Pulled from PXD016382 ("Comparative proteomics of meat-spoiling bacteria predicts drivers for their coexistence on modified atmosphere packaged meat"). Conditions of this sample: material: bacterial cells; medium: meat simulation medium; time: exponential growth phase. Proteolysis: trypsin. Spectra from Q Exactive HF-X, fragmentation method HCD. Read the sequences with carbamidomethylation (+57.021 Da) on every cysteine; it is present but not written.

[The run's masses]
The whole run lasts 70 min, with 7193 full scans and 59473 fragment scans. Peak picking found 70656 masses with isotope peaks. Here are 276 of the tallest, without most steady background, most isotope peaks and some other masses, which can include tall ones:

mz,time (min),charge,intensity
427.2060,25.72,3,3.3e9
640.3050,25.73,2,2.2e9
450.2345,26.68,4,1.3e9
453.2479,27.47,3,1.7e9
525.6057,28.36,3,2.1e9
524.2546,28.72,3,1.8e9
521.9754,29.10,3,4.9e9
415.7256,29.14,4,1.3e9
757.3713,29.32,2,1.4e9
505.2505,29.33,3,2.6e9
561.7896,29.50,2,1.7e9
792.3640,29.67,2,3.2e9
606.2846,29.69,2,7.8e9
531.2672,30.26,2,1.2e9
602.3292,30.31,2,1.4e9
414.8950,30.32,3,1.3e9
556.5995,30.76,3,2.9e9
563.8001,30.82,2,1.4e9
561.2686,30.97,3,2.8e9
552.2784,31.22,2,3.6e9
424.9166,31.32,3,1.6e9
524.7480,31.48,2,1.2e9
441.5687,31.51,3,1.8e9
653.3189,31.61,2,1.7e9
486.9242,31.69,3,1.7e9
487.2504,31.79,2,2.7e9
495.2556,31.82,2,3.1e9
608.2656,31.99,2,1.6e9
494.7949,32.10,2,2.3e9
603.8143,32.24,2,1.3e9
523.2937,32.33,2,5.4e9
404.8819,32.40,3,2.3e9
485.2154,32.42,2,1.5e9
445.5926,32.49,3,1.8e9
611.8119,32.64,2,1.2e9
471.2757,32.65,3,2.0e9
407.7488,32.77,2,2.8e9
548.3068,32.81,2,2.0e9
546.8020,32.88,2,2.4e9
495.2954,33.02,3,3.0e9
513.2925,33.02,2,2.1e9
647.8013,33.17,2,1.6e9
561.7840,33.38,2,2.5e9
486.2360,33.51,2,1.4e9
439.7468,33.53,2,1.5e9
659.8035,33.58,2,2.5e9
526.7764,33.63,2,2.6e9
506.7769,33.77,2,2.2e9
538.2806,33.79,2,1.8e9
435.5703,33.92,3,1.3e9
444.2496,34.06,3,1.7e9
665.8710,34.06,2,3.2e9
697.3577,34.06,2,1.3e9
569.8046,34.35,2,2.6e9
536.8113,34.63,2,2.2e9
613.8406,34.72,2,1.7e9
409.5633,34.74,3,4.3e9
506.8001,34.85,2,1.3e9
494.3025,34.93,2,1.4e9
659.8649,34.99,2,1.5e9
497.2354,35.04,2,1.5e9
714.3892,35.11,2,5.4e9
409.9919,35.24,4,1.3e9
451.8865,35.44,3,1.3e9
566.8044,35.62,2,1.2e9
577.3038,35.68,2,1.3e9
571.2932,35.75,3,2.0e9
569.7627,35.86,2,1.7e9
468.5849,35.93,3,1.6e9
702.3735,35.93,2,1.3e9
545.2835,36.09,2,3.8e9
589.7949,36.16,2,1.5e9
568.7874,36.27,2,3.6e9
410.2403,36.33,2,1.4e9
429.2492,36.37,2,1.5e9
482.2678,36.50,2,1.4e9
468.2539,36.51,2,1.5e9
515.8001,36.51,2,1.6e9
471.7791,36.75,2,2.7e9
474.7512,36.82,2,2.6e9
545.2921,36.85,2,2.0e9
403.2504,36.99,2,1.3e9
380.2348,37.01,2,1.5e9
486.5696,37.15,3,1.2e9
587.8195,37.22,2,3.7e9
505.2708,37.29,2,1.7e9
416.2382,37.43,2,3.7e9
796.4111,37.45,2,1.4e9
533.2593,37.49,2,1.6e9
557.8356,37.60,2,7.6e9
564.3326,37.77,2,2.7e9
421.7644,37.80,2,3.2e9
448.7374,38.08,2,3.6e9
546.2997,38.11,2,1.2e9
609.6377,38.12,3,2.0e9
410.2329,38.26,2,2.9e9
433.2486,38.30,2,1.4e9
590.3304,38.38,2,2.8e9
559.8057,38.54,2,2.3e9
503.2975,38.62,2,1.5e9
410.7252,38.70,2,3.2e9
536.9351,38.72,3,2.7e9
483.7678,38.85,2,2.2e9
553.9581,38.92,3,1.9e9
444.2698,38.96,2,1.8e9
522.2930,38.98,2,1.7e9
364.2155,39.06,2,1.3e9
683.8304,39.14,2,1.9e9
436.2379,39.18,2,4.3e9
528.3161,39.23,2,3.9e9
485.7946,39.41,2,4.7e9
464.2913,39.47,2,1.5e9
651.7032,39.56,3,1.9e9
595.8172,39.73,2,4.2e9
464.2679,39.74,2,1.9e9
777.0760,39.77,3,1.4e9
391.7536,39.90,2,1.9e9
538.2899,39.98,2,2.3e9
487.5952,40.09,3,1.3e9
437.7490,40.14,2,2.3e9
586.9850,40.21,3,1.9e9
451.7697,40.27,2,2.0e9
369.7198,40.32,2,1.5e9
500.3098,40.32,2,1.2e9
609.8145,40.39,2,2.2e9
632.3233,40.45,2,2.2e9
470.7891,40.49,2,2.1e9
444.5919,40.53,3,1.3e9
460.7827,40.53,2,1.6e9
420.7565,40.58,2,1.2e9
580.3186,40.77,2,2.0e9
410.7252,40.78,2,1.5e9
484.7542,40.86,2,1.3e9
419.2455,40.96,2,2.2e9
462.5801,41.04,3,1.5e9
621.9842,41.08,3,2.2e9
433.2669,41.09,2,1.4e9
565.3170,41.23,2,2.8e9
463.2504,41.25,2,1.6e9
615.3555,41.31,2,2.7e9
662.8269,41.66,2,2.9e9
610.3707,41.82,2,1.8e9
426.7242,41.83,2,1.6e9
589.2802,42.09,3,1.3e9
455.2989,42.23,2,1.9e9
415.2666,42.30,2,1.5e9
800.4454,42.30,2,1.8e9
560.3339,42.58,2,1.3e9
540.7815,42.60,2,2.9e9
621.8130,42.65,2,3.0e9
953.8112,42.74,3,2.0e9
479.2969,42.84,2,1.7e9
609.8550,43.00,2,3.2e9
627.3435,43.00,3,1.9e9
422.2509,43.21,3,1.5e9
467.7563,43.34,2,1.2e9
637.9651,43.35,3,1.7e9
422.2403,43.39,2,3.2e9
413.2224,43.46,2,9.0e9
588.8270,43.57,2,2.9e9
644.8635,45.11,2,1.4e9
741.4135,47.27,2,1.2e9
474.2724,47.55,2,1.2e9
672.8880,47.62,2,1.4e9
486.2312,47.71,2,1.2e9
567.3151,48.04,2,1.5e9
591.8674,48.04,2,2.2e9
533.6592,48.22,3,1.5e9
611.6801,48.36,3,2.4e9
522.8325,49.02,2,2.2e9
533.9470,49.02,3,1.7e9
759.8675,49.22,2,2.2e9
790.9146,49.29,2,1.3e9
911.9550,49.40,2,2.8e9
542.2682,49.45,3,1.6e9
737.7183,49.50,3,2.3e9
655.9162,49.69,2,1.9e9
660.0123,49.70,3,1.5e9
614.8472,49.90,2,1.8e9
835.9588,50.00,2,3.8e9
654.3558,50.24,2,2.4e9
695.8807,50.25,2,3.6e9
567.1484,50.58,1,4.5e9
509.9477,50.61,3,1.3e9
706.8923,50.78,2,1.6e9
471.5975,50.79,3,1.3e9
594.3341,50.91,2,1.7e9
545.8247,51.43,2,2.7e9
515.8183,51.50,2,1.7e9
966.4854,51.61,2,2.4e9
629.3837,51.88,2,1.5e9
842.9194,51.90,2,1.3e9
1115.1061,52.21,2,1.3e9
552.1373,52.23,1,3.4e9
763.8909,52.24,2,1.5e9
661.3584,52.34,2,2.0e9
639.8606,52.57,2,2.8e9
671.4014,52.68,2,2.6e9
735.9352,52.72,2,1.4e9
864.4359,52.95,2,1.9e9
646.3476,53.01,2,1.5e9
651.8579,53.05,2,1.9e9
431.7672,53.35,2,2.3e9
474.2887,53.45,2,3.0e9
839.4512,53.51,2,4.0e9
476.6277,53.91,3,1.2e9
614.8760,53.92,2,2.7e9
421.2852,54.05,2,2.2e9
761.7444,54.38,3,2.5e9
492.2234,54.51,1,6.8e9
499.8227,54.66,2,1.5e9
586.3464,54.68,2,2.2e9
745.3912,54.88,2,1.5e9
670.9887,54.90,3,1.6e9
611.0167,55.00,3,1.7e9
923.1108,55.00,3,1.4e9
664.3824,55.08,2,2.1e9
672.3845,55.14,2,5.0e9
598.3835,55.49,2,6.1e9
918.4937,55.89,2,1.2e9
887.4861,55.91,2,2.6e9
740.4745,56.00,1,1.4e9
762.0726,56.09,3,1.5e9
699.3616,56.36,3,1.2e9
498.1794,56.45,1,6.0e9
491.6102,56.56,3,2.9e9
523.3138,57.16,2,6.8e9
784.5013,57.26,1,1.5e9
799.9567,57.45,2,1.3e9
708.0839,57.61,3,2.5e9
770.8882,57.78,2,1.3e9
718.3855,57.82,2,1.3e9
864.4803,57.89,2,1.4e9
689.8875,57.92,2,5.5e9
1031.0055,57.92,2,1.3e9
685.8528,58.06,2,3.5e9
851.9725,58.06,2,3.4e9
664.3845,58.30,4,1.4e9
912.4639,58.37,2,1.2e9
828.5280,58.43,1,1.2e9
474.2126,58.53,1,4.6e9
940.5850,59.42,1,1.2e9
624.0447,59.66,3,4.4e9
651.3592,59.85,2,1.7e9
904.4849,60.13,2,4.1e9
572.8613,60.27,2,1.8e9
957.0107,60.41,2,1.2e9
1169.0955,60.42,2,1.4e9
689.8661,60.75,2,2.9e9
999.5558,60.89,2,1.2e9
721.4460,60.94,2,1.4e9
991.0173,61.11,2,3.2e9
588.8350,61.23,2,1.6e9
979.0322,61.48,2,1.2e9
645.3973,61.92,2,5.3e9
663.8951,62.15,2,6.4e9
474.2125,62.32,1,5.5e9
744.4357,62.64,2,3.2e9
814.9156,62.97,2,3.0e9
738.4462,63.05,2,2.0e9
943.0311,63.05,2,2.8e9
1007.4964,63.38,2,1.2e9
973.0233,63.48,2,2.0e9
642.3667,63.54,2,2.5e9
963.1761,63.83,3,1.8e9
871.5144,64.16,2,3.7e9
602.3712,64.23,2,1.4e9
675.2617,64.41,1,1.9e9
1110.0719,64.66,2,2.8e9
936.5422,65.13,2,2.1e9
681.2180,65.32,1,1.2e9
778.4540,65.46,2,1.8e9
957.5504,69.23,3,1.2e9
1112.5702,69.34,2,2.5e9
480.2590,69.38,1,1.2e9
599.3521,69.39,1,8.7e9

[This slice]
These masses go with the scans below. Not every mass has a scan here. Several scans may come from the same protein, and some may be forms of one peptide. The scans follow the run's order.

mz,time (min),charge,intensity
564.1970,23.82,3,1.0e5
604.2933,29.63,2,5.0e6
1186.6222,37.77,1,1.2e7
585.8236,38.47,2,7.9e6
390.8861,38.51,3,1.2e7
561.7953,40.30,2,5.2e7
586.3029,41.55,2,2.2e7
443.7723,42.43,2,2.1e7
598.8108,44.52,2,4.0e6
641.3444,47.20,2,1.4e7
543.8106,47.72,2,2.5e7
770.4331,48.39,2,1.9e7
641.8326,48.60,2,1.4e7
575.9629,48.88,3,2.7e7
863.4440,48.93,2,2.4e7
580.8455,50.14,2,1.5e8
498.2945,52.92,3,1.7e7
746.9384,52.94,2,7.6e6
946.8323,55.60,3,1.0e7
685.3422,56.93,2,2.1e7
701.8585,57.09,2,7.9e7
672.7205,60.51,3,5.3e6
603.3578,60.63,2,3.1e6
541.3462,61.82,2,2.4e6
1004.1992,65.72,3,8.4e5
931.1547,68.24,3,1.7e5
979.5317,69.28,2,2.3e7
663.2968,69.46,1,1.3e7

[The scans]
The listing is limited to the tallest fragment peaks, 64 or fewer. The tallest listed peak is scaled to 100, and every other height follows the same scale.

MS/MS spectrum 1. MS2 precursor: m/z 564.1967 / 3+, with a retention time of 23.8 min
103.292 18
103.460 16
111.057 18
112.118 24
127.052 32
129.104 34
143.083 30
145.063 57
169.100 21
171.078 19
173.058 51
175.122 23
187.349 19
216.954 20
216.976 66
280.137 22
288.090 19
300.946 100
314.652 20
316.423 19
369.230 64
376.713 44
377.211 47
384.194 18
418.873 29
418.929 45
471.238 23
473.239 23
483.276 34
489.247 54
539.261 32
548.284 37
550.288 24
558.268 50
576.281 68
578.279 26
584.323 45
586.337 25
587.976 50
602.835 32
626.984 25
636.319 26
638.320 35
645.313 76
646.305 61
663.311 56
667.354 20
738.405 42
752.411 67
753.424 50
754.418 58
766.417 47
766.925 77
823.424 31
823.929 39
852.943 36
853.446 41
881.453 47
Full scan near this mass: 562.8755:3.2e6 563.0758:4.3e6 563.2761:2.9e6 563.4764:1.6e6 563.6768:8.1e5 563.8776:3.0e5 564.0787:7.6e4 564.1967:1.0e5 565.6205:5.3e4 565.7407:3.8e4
Peptide call: unidentified

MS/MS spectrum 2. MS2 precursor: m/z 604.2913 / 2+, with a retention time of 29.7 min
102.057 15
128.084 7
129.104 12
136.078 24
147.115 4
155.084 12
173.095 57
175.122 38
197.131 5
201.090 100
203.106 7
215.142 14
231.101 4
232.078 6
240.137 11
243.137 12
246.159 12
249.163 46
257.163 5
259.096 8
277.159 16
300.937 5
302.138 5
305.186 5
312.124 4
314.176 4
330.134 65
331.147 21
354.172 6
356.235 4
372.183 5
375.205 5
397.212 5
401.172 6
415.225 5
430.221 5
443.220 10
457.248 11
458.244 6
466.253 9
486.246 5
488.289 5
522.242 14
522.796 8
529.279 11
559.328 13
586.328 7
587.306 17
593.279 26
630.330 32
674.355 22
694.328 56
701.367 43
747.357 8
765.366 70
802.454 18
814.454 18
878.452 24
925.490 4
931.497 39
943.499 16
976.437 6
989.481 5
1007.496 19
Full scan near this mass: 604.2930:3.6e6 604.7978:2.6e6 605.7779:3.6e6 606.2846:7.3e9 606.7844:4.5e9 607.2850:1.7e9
Peptide call: AEELATAM[Oxidation]EAR
Reliability: 0.99
Fragment ions: {"b(2)": 201.09, "y(7)": 765.37, "b(3)": 330.13, "a(2)": 173.10, "y(6)": 694.33, "y(7)-CH4SO": 701.37, "y(1)": 175.12, "y(6)-CH4SO": 630.33, "y(5)": 593.28, "y(8)": 878.45, "y(9)": 1007.50, "y(8)-CH4SO": 814.45, "y(9)-CH4SO": 943.50, "imm E": 102.06, "y(4)": 522.24, "internal-EL-CO": 215.14, "internal-EL": 243.14, "y(2)": 246.16, "y(5)-CH4SO": 529.28, "b(4)": 443.22, "y(7)-H2O": 747.36, "internal-EE": 259.10, "internal-EEL-H2O": 354.17, "y(4)-CH4SO": 458.24, "y(3)": 375.21, "a(4)": 415.23, "internal-EEL": 372.18, "y(9)-H2O": 989.48, "a(3)": 302.14, "internal-ELA": 314.18, "b(3)-H2O": 312.12, "internal-EE-CO": 231.10}

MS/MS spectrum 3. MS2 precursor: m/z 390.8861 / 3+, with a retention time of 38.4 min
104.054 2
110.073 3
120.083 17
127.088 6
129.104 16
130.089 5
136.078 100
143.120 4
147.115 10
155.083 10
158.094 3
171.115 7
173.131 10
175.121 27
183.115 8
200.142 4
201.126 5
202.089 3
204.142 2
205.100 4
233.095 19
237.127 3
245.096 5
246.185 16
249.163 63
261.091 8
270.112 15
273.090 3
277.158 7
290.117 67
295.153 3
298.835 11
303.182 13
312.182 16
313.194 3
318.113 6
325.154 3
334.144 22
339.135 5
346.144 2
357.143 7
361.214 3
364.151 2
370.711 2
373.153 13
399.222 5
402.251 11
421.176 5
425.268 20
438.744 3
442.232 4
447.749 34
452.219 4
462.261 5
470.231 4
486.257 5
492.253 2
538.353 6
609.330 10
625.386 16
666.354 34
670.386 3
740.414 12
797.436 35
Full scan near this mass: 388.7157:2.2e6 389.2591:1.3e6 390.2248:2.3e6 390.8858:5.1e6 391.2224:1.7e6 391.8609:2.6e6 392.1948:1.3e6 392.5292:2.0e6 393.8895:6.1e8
Peptide call: YIPGDSIIHR
Reliability: 0.99
Fragment ions: {"imm Y": 136.08, "a(2)": 249.16, "y(7)": 797.44, "y(8)++": 447.75, "y(1)": 175.12, "y(3)": 425.27, "y(2)": 312.18, "y(5)": 625.39, "internal-PGD": 270.11, "y(6)": 740.41, "y(8)+++": 298.84, "internal-SI-CO": 173.13, "internal-PG": 155.08, "internal-SI-H2O": 183.12, "internal-PGDS": 357.14, "b(2)": 277.16, "y(4)": 538.35, "internal-PG-CO": 127.09, "internal-SI": 201.13, "y(7)++": 399.22, "internal-PGDSI": 470.23, "imm H": 110.07, "y(5)++": 313.19, "y(2)-NH3": 295.15, "y(1)-NH3": 158.09, "y(8)-H2O++": 438.74, "y(6)++": 370.71}

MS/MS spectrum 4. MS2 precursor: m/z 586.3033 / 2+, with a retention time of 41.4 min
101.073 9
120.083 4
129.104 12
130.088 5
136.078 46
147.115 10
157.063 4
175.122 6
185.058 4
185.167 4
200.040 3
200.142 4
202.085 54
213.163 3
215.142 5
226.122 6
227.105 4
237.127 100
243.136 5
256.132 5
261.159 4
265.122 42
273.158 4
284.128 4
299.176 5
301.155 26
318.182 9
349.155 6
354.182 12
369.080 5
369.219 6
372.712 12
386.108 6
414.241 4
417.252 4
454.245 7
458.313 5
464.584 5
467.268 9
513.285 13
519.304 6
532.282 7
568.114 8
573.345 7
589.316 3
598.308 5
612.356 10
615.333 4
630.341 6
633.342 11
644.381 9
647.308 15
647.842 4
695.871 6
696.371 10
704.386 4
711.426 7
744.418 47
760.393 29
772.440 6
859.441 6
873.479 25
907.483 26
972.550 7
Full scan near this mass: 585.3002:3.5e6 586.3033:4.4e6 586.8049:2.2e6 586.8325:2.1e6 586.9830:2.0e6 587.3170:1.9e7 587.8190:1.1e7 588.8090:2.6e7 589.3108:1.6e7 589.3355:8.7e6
Peptide call: TYYPQQLMK
Reliability: 0.98
Fragment ions: {"a(2)": 237.13, "y(6)": 744.42, "imm Y": 136.08, "b(2)": 265.12, "y(7)": 907.48, "y(1)-H2O": 129.10, "internal-PQQ": 354.18, "y(6)++": 372.71, "y(1)": 147.12, "imm Q": 101.07, "internal-PQQL": 467.27, "y(7)++": 454.25, "internal-PQ": 226.12, "y(4)": 519.30, "y(5)-NH3": 630.34, "internal-PQQLM": 598.31, "y(1)-NH3": 130.09}
Probably mixed in: FRDLTPEQQADVIAR, 3+, precursor 586.99. Ions: y(1) 175.12, y(4) 458.31, y(5) 573.35, b(5) 633.34, y(6) 644.38, y(7) 772.44, b(7) 859.44

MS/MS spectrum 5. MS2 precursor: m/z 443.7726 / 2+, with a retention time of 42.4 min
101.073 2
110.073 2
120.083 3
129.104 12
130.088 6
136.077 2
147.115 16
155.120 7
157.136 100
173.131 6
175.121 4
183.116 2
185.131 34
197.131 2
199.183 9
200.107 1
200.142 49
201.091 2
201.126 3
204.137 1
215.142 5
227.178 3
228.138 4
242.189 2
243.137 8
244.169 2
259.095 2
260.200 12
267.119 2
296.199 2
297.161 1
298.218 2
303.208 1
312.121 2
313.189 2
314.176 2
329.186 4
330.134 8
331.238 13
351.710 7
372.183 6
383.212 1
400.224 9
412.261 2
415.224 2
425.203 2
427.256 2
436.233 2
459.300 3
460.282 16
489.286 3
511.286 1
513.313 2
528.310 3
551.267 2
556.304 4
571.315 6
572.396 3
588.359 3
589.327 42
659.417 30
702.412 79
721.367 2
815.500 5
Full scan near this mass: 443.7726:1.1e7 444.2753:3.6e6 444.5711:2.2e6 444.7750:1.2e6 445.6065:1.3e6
Peptide call: ALIEEALK
Reliability: 0.99
Fragment ions: {"a(2)": 157.14, "y(6)": 702.41, "y(5)": 589.33, "b(2)": 185.13, "y(1)": 147.12, "y(4)": 460.28, "y(3)": 331.24, "y(1)-H2O": 129.10, "y(2)": 260.20, "internal-LI-CO": 199.18, "internal-EEA": 330.13, "internal-IE": 243.14, "y(6)++": 351.71, "y(1)-NH3": 130.09, "internal-IEE": 372.18, "y(5)-H2O": 571.32, "internal-IE-CO": 215.14, "y(7)": 815.50, "b(5)": 556.30, "internal-LI": 227.18, "a(5)": 528.31, "b(3)": 298.22, "internal-EA": 201.09, "internal-EEA-H2O": 312.12, "y(2)-H2O": 242.19, "internal-EE": 259.10, "internal-EAL": 314.18, "b(4)": 427.26}

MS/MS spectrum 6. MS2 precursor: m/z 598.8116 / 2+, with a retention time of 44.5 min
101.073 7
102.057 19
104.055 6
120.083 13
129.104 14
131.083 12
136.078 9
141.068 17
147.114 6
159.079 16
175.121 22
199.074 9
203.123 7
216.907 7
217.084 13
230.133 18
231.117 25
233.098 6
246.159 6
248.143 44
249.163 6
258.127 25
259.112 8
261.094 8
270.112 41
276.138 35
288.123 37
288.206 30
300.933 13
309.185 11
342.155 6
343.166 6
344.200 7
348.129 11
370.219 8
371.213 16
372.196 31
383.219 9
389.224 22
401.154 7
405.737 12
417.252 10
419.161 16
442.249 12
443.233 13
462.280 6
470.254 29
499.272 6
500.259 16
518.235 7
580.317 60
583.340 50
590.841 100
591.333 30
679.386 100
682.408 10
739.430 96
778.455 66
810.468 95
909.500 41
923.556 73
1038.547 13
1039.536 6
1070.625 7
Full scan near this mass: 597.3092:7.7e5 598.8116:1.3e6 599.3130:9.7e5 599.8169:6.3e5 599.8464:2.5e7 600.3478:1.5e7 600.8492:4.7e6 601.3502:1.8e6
Peptide call: ASEMVVYEIR
Reliability: 0.99
Fragment ions: {"y(5)": 679.39, "y(6)": 778.46, "y(4)": 580.32, "b(3)-H2O": 270.11, "y(7)": 909.50, "b(3)": 288.12, "y(2)": 288.21, "y(1)": 175.12, "imm E": 102.06, "b(2)-H2O": 141.07, "b(2)": 159.08, "b(4)": 419.16, "y(8)": 1038.55, "a(2)": 131.08, "internal-SEM": 348.13, "y(3)": 417.25, "imm Y": 136.08, "b(4)-H2O": 401.15, "b(5)": 518.24, "imm M": 104.06}

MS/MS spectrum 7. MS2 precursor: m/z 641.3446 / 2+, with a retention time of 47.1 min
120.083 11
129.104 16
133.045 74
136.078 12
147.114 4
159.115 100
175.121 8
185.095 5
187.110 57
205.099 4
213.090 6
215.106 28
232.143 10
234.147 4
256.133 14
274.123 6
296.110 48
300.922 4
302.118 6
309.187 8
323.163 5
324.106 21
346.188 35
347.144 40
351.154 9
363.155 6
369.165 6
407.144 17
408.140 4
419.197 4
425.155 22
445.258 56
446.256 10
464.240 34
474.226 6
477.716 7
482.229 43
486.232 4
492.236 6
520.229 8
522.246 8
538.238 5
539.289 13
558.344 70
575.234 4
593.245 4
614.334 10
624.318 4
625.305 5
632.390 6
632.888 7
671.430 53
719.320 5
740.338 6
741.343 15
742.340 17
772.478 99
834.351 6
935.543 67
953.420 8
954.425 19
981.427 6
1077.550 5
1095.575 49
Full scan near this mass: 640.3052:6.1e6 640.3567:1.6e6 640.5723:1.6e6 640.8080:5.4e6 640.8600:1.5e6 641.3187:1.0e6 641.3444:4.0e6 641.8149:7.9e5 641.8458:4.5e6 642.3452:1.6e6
Peptide call: SVCYTLLVNGR
Reliability: 0.99
Fragment ions: {"a(2)": 159.12, "y(7)": 772.48, "imm C(cam)": 133.05, "y(5)": 558.34, "y(8)": 935.54, "b(2)": 187.11, "y(4)": 445.26, "y(6)": 671.43, "y(9)": 1095.58, "internal-CY-CO": 296.11, "b(3)": 347.14, "y(3)": 346.19, "internal-CYT": 425.16, "internal-CY": 324.11, "internal-CYT-H2O": 407.14, "y(9)-H2O++": 539.29, "imm Y": 136.08, "y(2)": 232.14, "y(1)": 175.12, "internal-CYTL": 538.24, "b(5)-H2O": 593.25}

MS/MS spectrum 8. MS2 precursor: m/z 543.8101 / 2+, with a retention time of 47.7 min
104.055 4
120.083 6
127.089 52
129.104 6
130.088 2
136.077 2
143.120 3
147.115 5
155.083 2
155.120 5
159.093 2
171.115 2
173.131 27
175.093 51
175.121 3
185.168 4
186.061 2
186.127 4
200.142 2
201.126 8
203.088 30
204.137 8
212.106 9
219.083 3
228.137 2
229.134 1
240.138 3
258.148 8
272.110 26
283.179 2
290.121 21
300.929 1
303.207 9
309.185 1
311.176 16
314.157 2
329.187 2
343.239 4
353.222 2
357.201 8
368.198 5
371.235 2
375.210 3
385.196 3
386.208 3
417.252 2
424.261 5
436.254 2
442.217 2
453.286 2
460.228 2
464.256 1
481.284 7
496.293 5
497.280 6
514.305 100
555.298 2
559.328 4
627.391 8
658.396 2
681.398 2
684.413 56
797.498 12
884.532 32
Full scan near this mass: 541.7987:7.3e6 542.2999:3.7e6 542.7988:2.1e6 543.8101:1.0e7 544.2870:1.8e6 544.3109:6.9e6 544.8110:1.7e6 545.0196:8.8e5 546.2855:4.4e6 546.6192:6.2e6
Peptide call: AMSIGIPNVGK
Reliability: 0.99
Fragment ions: {"y(5)": 514.31, "y(7)": 684.41, "a(2)": 175.09, "y(9)": 884.53, "b(2)": 203.09, "internal-SI-CO": 173.13, "b(3)-H2O": 272.11, "b(3)": 290.12, "internal-PNV": 311.18, "y(8)": 797.50, "internal-PN": 212.11, "y(3)": 303.21, "internal-SI": 201.13, "y(2)": 204.14, "y(6)": 627.39, "internal-SIG": 258.15, "y(1)-H2O": 129.10, "y(5)-NH3": 497.28, "internal-PNVG": 368.20, "y(1)": 147.12, "internal-IPNV": 424.26, "imm M": 104.06, "y(2)-H2O": 186.13, "b(4)-H2O": 385.20, "internal-MS": 219.08, "internal-IG-CO": 143.12, "internal-SIG-H2O": 240.14, "y(4)": 417.25, "internal-SIGI": 371.24, "b(5)-H2O": 442.22, "y(1)-NH3": 130.09, "internal-IG": 171.12, "b(6)-H2O": 555.30, "b(5)": 460.23}

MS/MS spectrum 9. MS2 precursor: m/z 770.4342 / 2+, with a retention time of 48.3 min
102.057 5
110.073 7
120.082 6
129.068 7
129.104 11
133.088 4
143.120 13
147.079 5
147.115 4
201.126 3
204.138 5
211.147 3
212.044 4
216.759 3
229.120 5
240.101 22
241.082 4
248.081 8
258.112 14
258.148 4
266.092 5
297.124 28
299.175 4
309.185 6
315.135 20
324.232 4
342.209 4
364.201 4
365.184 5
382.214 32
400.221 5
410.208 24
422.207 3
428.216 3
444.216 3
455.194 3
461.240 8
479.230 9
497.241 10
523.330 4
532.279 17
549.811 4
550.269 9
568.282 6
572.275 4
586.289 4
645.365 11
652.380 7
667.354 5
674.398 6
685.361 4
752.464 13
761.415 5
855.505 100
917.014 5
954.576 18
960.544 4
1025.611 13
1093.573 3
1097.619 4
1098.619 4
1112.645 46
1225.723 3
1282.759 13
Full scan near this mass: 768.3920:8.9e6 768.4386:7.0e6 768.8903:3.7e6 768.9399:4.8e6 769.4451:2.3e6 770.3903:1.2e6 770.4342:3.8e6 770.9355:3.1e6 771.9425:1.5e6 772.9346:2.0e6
Peptide call: EQGISAVPIIAQEGK
Reliability: 0.99
Fragment ions: {"y(8)": 855.51, "y(11)": 1112.65, "b(3)-H2O": 297.12, "b(4)-H2O": 410.21, "b(2)-H2O": 240.10, "b(3)": 315.14, "y(9)": 954.58, "y(5)": 532.28, "b(2)": 258.11, "y(10)": 1025.61, "y(13)": 1282.76, "y(6)": 645.37, "y(1)-H2O": 129.10, "b(5)-H2O": 497.24, "y(4)": 461.24, "internal-PIIAQE": 652.38, "b(6)-H2O": 568.28, "a(4)": 400.22, "y(2)": 204.14, "a(1)": 102.06, "b(7)-H2O": 667.35, "b(2)-NH3": 241.08, "y(1)": 147.12, "b(7)": 685.36, "internal-GIS": 258.15, "internal-QGI": 299.18, "internal-PII": 324.23, "internal-PIIAQ": 523.33, "b(6)": 586.29, "y(4)-NH3": 444.22, "internal-PI": 211.15, "y(12)": 1225.72, "b(4)": 428.22, "internal-IS": 201.13}

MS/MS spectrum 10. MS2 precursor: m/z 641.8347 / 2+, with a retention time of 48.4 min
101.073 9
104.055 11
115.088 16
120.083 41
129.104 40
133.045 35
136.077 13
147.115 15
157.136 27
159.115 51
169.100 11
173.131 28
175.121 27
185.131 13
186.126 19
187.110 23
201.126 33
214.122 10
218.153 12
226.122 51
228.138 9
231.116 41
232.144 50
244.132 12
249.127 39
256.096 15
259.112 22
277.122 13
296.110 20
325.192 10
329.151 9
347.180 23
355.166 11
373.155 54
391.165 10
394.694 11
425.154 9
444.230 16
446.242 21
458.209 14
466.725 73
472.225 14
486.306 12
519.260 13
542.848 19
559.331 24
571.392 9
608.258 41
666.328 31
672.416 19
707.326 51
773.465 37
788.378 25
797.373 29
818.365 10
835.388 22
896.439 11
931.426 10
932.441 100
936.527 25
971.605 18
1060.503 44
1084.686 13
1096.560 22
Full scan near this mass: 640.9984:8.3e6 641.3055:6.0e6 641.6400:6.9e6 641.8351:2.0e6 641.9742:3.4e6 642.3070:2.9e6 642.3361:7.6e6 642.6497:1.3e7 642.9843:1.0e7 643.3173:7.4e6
Relative to scan 7, this peptide measures about 0.98 Da heavier. Recurring here: that scan's b(2), y(1) and y(2). Moved by the same mass: scan 7's y(4) to 446.24, y(5) to 559.33, y(6) to 672.42, y(7) to 773.47, y(8) to 936.53.
Peptide call: SVCYTLLVN[Deamidated]GR
Reliability: 0.98
Fragment ions: {"a(2)": 159.12, "y(2)": 232.14, "y(7)": 773.47, "imm C(cam)": 133.05, "y(1)": 175.12, "y(8)": 936.53, "y(5)": 559.33, "b(2)": 187.11, "y(9)": 1096.56, "y(4)": 446.24, "y(6)": 672.42, "imm Y": 136.08, "b(2)-H2O": 169.10, "internal-CYT": 425.15}

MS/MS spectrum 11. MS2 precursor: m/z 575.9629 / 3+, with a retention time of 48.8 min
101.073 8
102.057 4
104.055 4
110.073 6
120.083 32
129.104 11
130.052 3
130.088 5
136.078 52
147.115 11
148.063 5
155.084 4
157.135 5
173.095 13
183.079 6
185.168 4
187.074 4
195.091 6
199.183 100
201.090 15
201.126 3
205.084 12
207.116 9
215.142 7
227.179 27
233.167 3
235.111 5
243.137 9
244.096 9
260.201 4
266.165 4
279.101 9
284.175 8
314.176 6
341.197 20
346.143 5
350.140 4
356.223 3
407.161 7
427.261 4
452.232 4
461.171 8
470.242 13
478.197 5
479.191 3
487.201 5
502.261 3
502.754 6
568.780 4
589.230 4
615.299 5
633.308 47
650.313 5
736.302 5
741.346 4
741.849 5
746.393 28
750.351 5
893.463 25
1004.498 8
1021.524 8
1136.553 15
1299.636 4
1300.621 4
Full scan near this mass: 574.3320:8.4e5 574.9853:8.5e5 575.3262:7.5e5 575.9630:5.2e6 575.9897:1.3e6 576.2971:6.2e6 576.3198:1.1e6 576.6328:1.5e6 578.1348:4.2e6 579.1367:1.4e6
Peptide call: LIEAYDQFIYEGHK
Reliability: 0.99
Fragment ions: {"a(2)": 199.18, "imm Y": 136.08, "y(5)": 633.31, "imm F": 120.08, "y(6)": 746.39, "b(2)": 227.18, "y(7)": 893.46, "y(3)": 341.20, "y(9)": 1136.55, "internal-EA": 201.09, "internal-EA-CO": 173.10, "y(4)": 470.24, "y(1)-H2O": 129.10, "y(1)": 147.12, "internal-AY-CO": 207.12, "internal-YD": 279.10, "internal-DQ": 244.10, "internal-IE": 243.14, "y(8)": 1021.52, "y(8)-NH3": 1004.50, "y(2)": 284.18, "imm Q": 101.07, "internal-YDQ": 407.16, "internal-IE-CO": 215.14, "y(8)-NH3++": 502.75, "internal-IEA": 314.18, "internal-GH": 195.09, "imm H": 110.07, "internal-EA-H2O": 183.08, "y(10)++": 650.31, "y(5)-H2O": 615.30, "y(12)++": 750.35, "y(1)-NH3": 130.09, "y(12)-H2O++ M+1": 741.85, "internal-AYDQ": 478.20, "internal-YEGH": 487.20, "internal-AY": 235.11, "imm E": 102.06, "internal-EG": 187.07, "y(9)++": 568.78, "y(12)-H2O++": 741.35, "y(2)-H2O": 266.17, "b(4)": 427.26, "internal-AYD": 350.14, "y(4)-H2O": 452.23, "b(3)": 356.22, "y(8)-H2O++": 502.26}

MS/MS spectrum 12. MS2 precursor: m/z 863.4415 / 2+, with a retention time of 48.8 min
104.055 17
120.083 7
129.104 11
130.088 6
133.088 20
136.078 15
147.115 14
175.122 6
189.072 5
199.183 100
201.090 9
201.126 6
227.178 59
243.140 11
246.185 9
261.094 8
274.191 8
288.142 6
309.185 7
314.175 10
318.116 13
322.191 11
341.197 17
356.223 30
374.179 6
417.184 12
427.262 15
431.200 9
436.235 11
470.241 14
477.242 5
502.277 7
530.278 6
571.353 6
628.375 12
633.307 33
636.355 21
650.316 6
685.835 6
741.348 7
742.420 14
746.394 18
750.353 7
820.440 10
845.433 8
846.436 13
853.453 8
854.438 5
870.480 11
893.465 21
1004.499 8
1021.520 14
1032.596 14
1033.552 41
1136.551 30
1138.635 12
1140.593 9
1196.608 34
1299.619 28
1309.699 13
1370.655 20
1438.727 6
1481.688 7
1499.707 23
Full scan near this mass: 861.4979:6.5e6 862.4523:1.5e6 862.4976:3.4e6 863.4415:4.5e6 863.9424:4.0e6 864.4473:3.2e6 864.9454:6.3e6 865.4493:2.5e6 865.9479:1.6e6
The same neutral mass as scan 11, at another charge and at about the same time. Recurring here: scan 11's y(4), y(5), y(6), y(7), y(8), y(9), y(10)++ and y(12)++.
Peptide call: LIEAYDQFIYEGHK
Reliability: 0.99
Fragment ions: {"a(2)": 199.18, "b(2)": 227.18, "y(5)": 633.31, "y(9)": 1136.55, "b(3)": 356.22, "y(10)": 1299.62, "y(12)": 1499.71, "y(7)": 893.47, "y(11)": 1370.66, "y(6)": 746.39, "y(3)": 341.20, "imm Y": 136.08, "b(4)": 427.26, "y(1)": 147.12, "y(4)": 470.24, "y(8)": 1021.52, "y(1)-H2O": 129.10, "internal-IEA": 314.18, "internal-EA": 201.09, "y(8)-NH3": 1004.50, "y(12)++": 750.35, "y(12)-H2O": 1481.69, "imm F": 120.08, "y(12)-H2O++": 741.35, "y(10)++": 650.32, "y(1)-NH3": 130.09, "y(11)++": 685.84, "internal-IEAY": 477.24, "precursor-H2O++": 854.44}

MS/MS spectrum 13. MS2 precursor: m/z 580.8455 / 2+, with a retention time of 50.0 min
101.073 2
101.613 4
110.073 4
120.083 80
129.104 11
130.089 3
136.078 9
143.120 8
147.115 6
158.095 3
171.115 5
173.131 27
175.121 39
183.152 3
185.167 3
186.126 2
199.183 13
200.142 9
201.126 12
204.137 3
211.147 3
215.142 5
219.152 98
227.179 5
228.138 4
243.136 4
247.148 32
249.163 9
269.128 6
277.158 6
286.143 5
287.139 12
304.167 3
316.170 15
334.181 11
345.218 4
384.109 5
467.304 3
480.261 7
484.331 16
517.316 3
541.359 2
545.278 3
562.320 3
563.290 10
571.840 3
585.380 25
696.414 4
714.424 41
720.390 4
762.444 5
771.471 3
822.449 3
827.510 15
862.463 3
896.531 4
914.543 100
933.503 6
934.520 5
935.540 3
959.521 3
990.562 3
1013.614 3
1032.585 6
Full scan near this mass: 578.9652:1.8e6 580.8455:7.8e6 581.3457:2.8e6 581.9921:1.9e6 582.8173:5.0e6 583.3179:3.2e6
Peptide call: FVSIETPIVR
Reliability: 0.99
Fragment ions: {"y(8)": 914.54, "a(2)": 219.15, "imm F": 120.08, "y(6)": 714.42, "y(1)": 175.12, "b(2)": 247.15, "internal-SI-CO": 173.13, "y(5)": 585.38, "y(4)": 484.33, "y(7)": 827.51, "b(3)-H2O": 316.17, "internal-SI": 201.13, "b(3)": 334.18, "internal-IE-CO": 215.14, "internal-IE": 243.14, "y(6)-H2O": 696.41, "y(8)-H2O": 896.53, "internal-PI-CO": 183.15, "y(9)": 1013.61, "y(4)-NH3": 467.30, "internal-PI": 211.15, "precursor-H2O++": 571.84, "y(1)-NH3": 158.10}

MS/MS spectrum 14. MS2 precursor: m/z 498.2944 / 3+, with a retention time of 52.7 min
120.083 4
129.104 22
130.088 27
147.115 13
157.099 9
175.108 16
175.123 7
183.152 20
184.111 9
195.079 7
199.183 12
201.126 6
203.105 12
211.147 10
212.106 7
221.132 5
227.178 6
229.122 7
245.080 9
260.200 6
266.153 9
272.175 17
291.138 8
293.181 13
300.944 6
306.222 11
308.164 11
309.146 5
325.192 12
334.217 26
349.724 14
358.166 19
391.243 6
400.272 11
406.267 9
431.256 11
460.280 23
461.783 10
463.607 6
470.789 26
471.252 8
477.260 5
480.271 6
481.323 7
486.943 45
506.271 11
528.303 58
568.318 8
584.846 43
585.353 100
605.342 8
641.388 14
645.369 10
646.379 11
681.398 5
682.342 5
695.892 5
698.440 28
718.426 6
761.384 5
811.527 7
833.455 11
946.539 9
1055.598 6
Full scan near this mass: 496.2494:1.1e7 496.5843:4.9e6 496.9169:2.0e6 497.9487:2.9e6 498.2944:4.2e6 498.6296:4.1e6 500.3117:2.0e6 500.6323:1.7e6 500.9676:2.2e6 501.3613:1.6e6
Peptide call: NPILDELIGQKPR
Reliability: 0.99
Fragment ions: {"y(5)": 585.35, "y(9)++": 528.30, "y(10)++": 584.85, "y(6)": 698.44, "y(8)++": 470.79, "y(12)+++": 460.28, "internal-PI-CO": 183.15, "internal-LDE": 358.17, "y(2)": 272.18, "y(6)++": 349.72, "y(11)++": 641.39, "y(5)++": 293.18, "internal-IL-CO": 199.18, "b(3)": 325.19, "b(3)-NH3": 308.16, "y(3)": 400.27, "internal-PI": 211.15, "y(8)-H2O++": 461.78, "y(7)++": 406.27, "internal-DE": 245.08, "a(2)": 184.11, "internal-ILDE": 471.25, "internal-LD": 229.12, "b(2)": 212.11, "y(1)": 175.12, "y(7)": 811.53, "b(2)-NH3": 195.08, "y(9)": 1055.60, "internal-IL": 227.18, "internal-LD-CO": 201.13, "y(12)-NH3++": 681.40}
Probably mixed in: TTTNKLDLVDMLK, 3+, precursor 497.95. Ions: y(1) 147.12, b(2) 203.11, y(2) 260.20, y(3) 391.24, y(4) 506.27, y(5) 605.34, y(6) 718.43, y(7) 833.46, y(8) 946.54

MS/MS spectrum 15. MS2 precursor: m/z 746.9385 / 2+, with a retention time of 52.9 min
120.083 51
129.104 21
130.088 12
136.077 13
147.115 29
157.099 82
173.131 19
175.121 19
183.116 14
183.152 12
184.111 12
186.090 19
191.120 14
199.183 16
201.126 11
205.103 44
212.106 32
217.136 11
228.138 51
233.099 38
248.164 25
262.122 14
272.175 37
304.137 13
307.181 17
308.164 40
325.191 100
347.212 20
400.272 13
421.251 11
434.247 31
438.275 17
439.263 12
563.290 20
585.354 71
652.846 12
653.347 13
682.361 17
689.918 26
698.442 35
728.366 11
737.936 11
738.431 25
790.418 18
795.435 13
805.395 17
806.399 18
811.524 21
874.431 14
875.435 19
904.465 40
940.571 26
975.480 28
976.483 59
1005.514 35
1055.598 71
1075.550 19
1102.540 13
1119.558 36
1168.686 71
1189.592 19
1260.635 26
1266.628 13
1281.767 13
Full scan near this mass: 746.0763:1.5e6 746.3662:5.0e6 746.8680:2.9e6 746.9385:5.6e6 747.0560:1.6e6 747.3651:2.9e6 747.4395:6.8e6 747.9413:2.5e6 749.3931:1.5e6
The same neutral mass as scan 14, at another charge and at about the same time. Recurring here: that scan's b(3), y(1), y(2), y(3), y(5), y(6), y(7) and y(9).
Peptide call: NPILDELIGQKPR
Reliability: 0.99
Fragment ions: {"b(3)": 325.19, "y(9)": 1055.60, "y(10)": 1168.69, "y(5)": 585.35, "b(3)-NH3": 308.16, "y(2)": 272.18, "y(6)": 698.44, "b(2)": 212.11, "y(12)++": 689.92, "y(8)": 940.57, "precursor-NH3++": 738.43, "y(7)": 811.52, "y(1)": 175.12, "b(4)": 438.28, "b(3)-H2O": 307.18, "y(3)": 400.27, "b(7)": 795.44, "y(11)": 1281.77, "a(2)": 184.11, "internal-PILD": 439.26, "precursor-H2O++": 737.94, "b(4)-NH3": 421.25}

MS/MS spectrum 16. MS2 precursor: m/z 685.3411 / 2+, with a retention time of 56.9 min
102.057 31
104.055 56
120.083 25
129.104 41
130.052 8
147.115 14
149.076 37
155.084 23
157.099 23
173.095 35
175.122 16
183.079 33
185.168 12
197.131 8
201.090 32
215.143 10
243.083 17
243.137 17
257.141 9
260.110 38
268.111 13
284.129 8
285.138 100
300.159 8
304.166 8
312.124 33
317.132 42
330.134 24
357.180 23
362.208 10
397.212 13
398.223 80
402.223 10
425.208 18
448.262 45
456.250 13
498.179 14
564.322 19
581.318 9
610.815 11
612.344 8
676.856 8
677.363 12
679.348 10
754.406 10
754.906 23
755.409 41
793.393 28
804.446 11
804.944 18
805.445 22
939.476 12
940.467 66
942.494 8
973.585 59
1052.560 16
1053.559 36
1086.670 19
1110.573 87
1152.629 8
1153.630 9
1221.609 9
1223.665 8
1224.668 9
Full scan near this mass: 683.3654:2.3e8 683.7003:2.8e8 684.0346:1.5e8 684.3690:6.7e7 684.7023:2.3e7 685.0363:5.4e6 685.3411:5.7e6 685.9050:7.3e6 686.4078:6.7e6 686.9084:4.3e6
Peptide call: MQGLFNDFIER
Reliability: 0.99
Fragment ions: {"y(9)": 1110.57, "y(7)": 940.47, "imm M": 104.06, "b(3)": 317.13, "b(2)": 260.11, "y(8)": 1053.56, "imm E": 102.06, "y(6)": 793.39, "imm F": 120.08, "y(4)": 564.32, "b(2)-NH3": 243.08, "y(1)": 175.12, "y(10)-H2O++": 610.82, "y(5)": 679.35, "y(10)-NH3": 1221.61, "y(2)": 304.17}
Probably mixed in: FHLPITTLPFGK, 2+, precursor 685.91. Ions: y(1) 147.12, b(2) 285.14, b(3) 398.22, y(4) 448.26, y(9) 973.59, y(10) 1086.67

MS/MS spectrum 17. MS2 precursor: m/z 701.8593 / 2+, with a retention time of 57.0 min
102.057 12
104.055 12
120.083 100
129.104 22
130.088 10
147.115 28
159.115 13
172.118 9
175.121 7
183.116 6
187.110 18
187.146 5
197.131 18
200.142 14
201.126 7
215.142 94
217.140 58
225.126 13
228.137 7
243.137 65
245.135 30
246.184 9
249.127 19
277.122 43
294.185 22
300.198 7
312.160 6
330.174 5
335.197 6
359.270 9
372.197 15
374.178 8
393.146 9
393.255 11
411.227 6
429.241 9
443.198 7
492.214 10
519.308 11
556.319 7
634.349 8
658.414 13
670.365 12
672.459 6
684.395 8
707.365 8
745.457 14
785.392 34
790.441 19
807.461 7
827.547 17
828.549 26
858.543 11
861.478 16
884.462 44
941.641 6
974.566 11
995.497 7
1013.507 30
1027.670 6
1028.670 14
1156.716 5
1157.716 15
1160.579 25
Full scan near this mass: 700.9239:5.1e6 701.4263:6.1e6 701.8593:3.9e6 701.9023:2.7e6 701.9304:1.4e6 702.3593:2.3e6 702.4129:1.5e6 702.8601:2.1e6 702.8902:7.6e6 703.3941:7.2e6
Peptide call: ELFEVDNYVFK
Reliability: 0.99
Fragment ions: {"imm F": 120.08, "a(2)": 215.14, "b(2)": 243.14, "y(7)": 884.46, "internal-FE": 277.12, "y(6)": 785.39, "y(8)": 1013.51, "y(1)": 147.12, "y(9)": 1160.58, "y(2)": 294.19, "y(1)-H2O": 129.10, "internal-FE-CO": 249.13, "b(3)-H2O": 372.20, "b(2)-H2O": 225.13, "y(5)": 670.37, "a(1)": 102.06, "y(3)": 393.26, "y(1)-NH3": 130.09, "internal-VDNY": 492.21, "internal-DNY": 393.15, "y(4)": 556.32, "y(8)-H2O": 995.50}

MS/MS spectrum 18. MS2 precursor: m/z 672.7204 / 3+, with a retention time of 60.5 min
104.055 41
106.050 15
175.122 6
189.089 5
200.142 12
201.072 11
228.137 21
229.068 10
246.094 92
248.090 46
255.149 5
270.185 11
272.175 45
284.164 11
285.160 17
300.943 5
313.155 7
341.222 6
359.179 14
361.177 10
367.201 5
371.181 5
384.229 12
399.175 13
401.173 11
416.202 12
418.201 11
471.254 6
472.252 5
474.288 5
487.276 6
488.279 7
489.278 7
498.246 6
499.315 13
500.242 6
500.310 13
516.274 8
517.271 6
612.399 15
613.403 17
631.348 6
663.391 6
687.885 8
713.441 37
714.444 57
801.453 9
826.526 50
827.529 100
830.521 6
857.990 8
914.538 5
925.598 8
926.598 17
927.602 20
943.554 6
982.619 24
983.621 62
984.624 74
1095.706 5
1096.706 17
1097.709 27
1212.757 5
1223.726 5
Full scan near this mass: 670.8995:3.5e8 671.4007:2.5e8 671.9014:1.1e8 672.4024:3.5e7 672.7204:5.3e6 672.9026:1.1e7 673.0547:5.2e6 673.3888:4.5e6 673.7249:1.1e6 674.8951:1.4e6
Peptide call: STLLNILSTLDKPTSGEVK
Reliability: 0.90
Fragment ions: {"b(3)-H2O": 284.16, "y(15)++": 801.45, "y(16)++": 857.99, "y(13)++": 687.89, "y(12)++": 631.35, "b(9)": 943.55, "b(2)": 189.09, "y(9)-NH3++": 472.25, "y(17)++": 914.54}

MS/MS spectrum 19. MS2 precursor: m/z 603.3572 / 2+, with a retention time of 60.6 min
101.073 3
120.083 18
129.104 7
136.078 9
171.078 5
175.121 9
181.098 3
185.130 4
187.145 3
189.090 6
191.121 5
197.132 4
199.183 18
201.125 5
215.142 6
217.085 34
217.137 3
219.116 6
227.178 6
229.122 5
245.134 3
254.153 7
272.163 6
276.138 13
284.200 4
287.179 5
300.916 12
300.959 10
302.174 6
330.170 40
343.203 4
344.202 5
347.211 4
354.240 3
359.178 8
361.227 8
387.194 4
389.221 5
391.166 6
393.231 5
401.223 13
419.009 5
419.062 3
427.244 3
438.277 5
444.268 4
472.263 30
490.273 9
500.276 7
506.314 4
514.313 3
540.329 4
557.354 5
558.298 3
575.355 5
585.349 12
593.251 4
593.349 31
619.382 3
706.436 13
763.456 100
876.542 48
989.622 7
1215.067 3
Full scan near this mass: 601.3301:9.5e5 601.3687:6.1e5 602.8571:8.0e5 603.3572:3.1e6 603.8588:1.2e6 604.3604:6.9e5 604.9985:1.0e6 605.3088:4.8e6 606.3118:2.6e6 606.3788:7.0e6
Peptide call: TDIIGISLFAR
Reliability: 0.99
Fragment ions: {"y(7)": 763.46, "y(8)": 876.54, "b(3)": 330.17, "b(2)": 217.09, "y(5)": 593.35, "imm F": 120.08, "internal-II-CO": 199.18, "y(6)": 706.44, "y(1)": 175.12, "y(9)": 989.62, "b(5)": 500.28, "a(2)": 189.09, "a(3)": 302.17, "internal-II": 227.18, "internal-FA": 219.12, "y(3)": 393.23, "internal-DI": 229.12, "internal-IS": 201.13, "internal-FA-CO": 191.12, "y(4)": 506.31, "internal-IIG": 284.20}

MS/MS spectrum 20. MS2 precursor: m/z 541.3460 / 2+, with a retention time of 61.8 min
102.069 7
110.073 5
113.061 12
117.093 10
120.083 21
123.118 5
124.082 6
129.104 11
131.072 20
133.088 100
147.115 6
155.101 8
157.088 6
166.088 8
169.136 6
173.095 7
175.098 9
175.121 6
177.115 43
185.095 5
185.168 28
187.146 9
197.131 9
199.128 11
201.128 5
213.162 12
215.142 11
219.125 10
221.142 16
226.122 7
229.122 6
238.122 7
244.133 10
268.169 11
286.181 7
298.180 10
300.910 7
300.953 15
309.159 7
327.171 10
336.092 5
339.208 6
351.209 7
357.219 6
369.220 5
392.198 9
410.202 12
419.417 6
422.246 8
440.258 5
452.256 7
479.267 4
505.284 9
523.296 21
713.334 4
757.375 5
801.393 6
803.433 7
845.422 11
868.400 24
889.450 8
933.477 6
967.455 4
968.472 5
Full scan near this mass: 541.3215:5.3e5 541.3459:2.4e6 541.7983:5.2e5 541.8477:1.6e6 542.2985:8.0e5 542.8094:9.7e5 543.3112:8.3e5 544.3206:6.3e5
Peptide call: unknown

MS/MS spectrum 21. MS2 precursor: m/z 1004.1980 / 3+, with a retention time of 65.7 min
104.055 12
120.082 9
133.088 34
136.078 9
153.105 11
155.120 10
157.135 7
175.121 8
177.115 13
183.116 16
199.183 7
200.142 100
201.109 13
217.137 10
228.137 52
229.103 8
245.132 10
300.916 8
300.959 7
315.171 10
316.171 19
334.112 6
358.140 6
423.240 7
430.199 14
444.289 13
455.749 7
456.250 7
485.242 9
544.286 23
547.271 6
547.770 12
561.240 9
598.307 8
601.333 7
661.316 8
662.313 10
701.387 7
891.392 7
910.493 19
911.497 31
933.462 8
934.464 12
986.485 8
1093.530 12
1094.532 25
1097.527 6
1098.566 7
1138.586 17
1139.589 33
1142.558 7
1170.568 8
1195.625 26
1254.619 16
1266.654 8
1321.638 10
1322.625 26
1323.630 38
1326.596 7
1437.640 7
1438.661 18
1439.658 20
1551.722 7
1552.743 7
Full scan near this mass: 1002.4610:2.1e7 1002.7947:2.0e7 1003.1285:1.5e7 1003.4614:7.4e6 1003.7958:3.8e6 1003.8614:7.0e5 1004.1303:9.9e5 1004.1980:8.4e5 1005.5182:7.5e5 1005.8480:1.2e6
Peptide call: AYIDQIDGLLLAGGQDVAPSFYGAEPSLK as its M+2 isotope
Reliability: 0.60
Fragment ions: {"y(11)": 1195.63, "y(4)": 444.29, "imm F": 120.08, "imm Y": 136.08, "y(12)": 1266.65, "y(11)++": 598.31, "y(7)": 701.39, "y(10)": 1098.57}

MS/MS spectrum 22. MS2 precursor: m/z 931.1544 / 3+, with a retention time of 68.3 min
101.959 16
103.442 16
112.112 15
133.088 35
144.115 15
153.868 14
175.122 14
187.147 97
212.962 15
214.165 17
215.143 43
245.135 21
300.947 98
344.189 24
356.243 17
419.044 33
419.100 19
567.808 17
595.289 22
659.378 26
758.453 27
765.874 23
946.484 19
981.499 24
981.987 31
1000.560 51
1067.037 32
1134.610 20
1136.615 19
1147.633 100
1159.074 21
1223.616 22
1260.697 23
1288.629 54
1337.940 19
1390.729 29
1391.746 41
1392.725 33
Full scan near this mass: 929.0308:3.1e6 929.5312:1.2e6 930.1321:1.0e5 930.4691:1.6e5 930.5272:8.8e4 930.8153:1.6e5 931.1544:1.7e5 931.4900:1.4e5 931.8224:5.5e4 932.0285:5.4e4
Peptide call: TIECSNKINEVNQLFNQVEEILR as its M+1 isotope
Reliability: 0.90
Fragment ions: {"y(9)": 1147.63, "a(2)": 187.15, "b(11)": 1288.63, "y(8)": 1000.56, "b(2)": 215.14, "y(6)": 758.45, "y(5)": 659.38, "b(3)": 344.19, "b(13)++": 765.87, "y(10)": 1260.70, "b(10)++": 595.29, "b(8)": 946.48, "y(1)": 175.12}

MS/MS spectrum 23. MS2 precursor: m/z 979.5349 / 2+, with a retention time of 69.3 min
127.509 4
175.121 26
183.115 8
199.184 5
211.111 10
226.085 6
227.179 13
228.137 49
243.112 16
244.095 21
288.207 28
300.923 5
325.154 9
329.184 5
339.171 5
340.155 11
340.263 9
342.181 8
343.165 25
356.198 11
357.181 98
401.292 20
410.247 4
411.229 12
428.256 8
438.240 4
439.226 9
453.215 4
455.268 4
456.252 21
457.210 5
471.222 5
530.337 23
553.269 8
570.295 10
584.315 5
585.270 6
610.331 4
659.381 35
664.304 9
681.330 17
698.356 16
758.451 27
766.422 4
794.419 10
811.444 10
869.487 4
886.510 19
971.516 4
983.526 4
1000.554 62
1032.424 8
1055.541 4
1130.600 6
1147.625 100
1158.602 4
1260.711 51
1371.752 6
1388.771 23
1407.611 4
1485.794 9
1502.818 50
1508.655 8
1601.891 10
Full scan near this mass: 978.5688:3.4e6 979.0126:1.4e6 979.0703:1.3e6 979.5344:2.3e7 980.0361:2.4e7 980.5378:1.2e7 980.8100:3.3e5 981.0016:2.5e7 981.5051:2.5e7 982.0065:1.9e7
Peptide call: INEVNQLFNQVEEILR
Reliability: 0.99
Fragment ions: {"y(9)": 1147.63, "b(3)": 357.18, "y(8)": 1000.55, "y(10)": 1260.71, "y(12)": 1502.82, "b(2)": 228.14, "y(5)": 659.38, "y(2)": 288.21, "y(6)": 758.45, "y(1)": 175.12, "internal-NEV": 343.17, "y(4)": 530.34, "y(11)": 1388.77, "internal-NE": 244.10, "b(4)": 456.25, "y(3)": 401.29, "y(7)": 886.51, "b(6)-NH3": 681.33, "b(6)": 698.36, "internal-NQ": 243.11, "internal-IL": 227.18, "internal-NQL": 356.20, "b(3)-NH3": 340.16, "b(7)-NH3": 794.42, "b(2)-NH3": 211.11, "b(5)": 570.30, "b(7)": 811.44, "y(13)": 1601.89, "y(12)-NH3": 1485.79, "internal-NEV-H2O": 325.15, "b(4)-NH3": 439.23, "a(4)": 428.26, "internal-VNQ": 342.18, "b(5)-NH3": 553.27, "y(9)-NH3": 1130.60, "internal-NE-H2O": 226.09, "y(11)-NH3": 1371.75, "internal-NEVN": 457.21, "internal-IL-CO": 199.18, "b(3)-H2O": 339.17, "a(3)": 329.18, "b(4)-H2O": 438.24, "y(8)-NH3": 983.53, "internal-VNQL": 455.27, "y(7)-NH3": 869.49}

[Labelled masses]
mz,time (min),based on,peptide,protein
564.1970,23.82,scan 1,unknown,-
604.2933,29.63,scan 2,AEELATAM[Oxidation]EAR,ecfT
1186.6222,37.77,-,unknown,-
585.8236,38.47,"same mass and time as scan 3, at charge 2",YIPGDSIIHR,ecfT
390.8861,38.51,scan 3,YIPGDSIIHR,ecfT
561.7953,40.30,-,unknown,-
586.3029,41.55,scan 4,TYYPQQLMK,ylqF
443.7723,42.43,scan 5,ALIEEALK,Gamma-glutamyl-gamma-aminobutyrate hydrolase family protein (A0AAW8RAF9)
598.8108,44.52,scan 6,ASEMVVYEIR,ylqF
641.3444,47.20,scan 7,SVCYTLLVNGR,DUF4809 family protein (A0AAW8R6A3)
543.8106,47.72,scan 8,AMSIGIPNVGK,ylqF
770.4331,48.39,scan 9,EQGISAVPIIAQEGK,ylqF
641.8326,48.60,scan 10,SVCYTLLVN[Deamidated]GR,DUF4809 family protein (A0AAW8R6A3)
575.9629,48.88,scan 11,LIEAYDQFIYEGHK,DUF4809 family protein (A0AAW8R6A3)
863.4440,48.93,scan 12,LIEAYDQFIYEGHK,DUF4809 family protein (A0AAW8R6A3)
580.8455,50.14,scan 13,FVSIETPIVR,Folate family ECF transporter S component (A0AAW8RA92)
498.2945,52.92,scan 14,NPILDELIGQKPR,ylqF
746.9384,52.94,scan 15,NPILDELIGQKPR,ylqF
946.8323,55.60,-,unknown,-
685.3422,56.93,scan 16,MQGLFNDFIER,Gamma-glutamyl-gamma-aminobutyrate hydrolase family protein (A0AAW8RAF9)
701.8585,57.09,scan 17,ELFEVDNYVFK,a variant or close relative of DUF4809 family protein (A0AAW8R6A3)
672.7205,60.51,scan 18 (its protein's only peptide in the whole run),STLLNILSTLDKPTSGEVK,Bacitracin ABC transporter ATP-binding protein (A0A7Z8CZ33) (rests on one peptide)
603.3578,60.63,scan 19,TDIIGISLFAR,Folate family ECF transporter S component (A0AAW8RA92)
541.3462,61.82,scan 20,unknown,-
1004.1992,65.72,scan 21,AYIDQIDGLLLAGGQDVAPSFYGAEPSLK as its M+2 isotope (uncertain),"Gamma-glutamyl-gamma-aminobutyrate hydrolase family protein (A0AAW8RAF9), if the peptide is right"
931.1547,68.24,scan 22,TIECSNKINEVNQLFNQVEEILR as its M+1 isotope,DUF4809 family protein (A0AAW8R6A3)
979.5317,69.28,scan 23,INEVNQLFNQVEEILR,DUF4809 family protein (A0AAW8R6A3)
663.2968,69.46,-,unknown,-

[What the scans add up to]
- Scans 2 and 3: 2 peptides of Energy-coupling factor transporter transmembrane protein EcfT (ecfT, A0A2R7ZTZ0). These scans cover residues 10-19 and 216-226 of its 265 residues.
- Scans 4, 6, 8, 9, 14 and 15: 5 peptides of Ribosome biogenesis GTPase A (ylqF, A0A2R8A0Z3). These scans cover residues 41-53, 77-91, 123-133, 215-223 and 256-265 of its 287 residues.
- Scans 5 and 16: 2 peptides of Gamma-glutamyl-gamma-aminobutyrate hydrolase family protein (MX635_10130, A0AAW8RAF9). These scans cover residues 97-104 and 227-237 of its 240 residues. Scan 21 may belong here too.
- Scans 7, 10, 11, 12, 17, 22 and 23: 5 peptides of DUF4809 family protein (MX635_02260, A0AAW8R6A3) or of its close relatives.
- Scans 13 and 19: 2 peptides of Folate family ECF transporter S component (MX635_09750, A0AAW8RA92). These scans cover residues 27-36 and 63-73 of its 175 residues.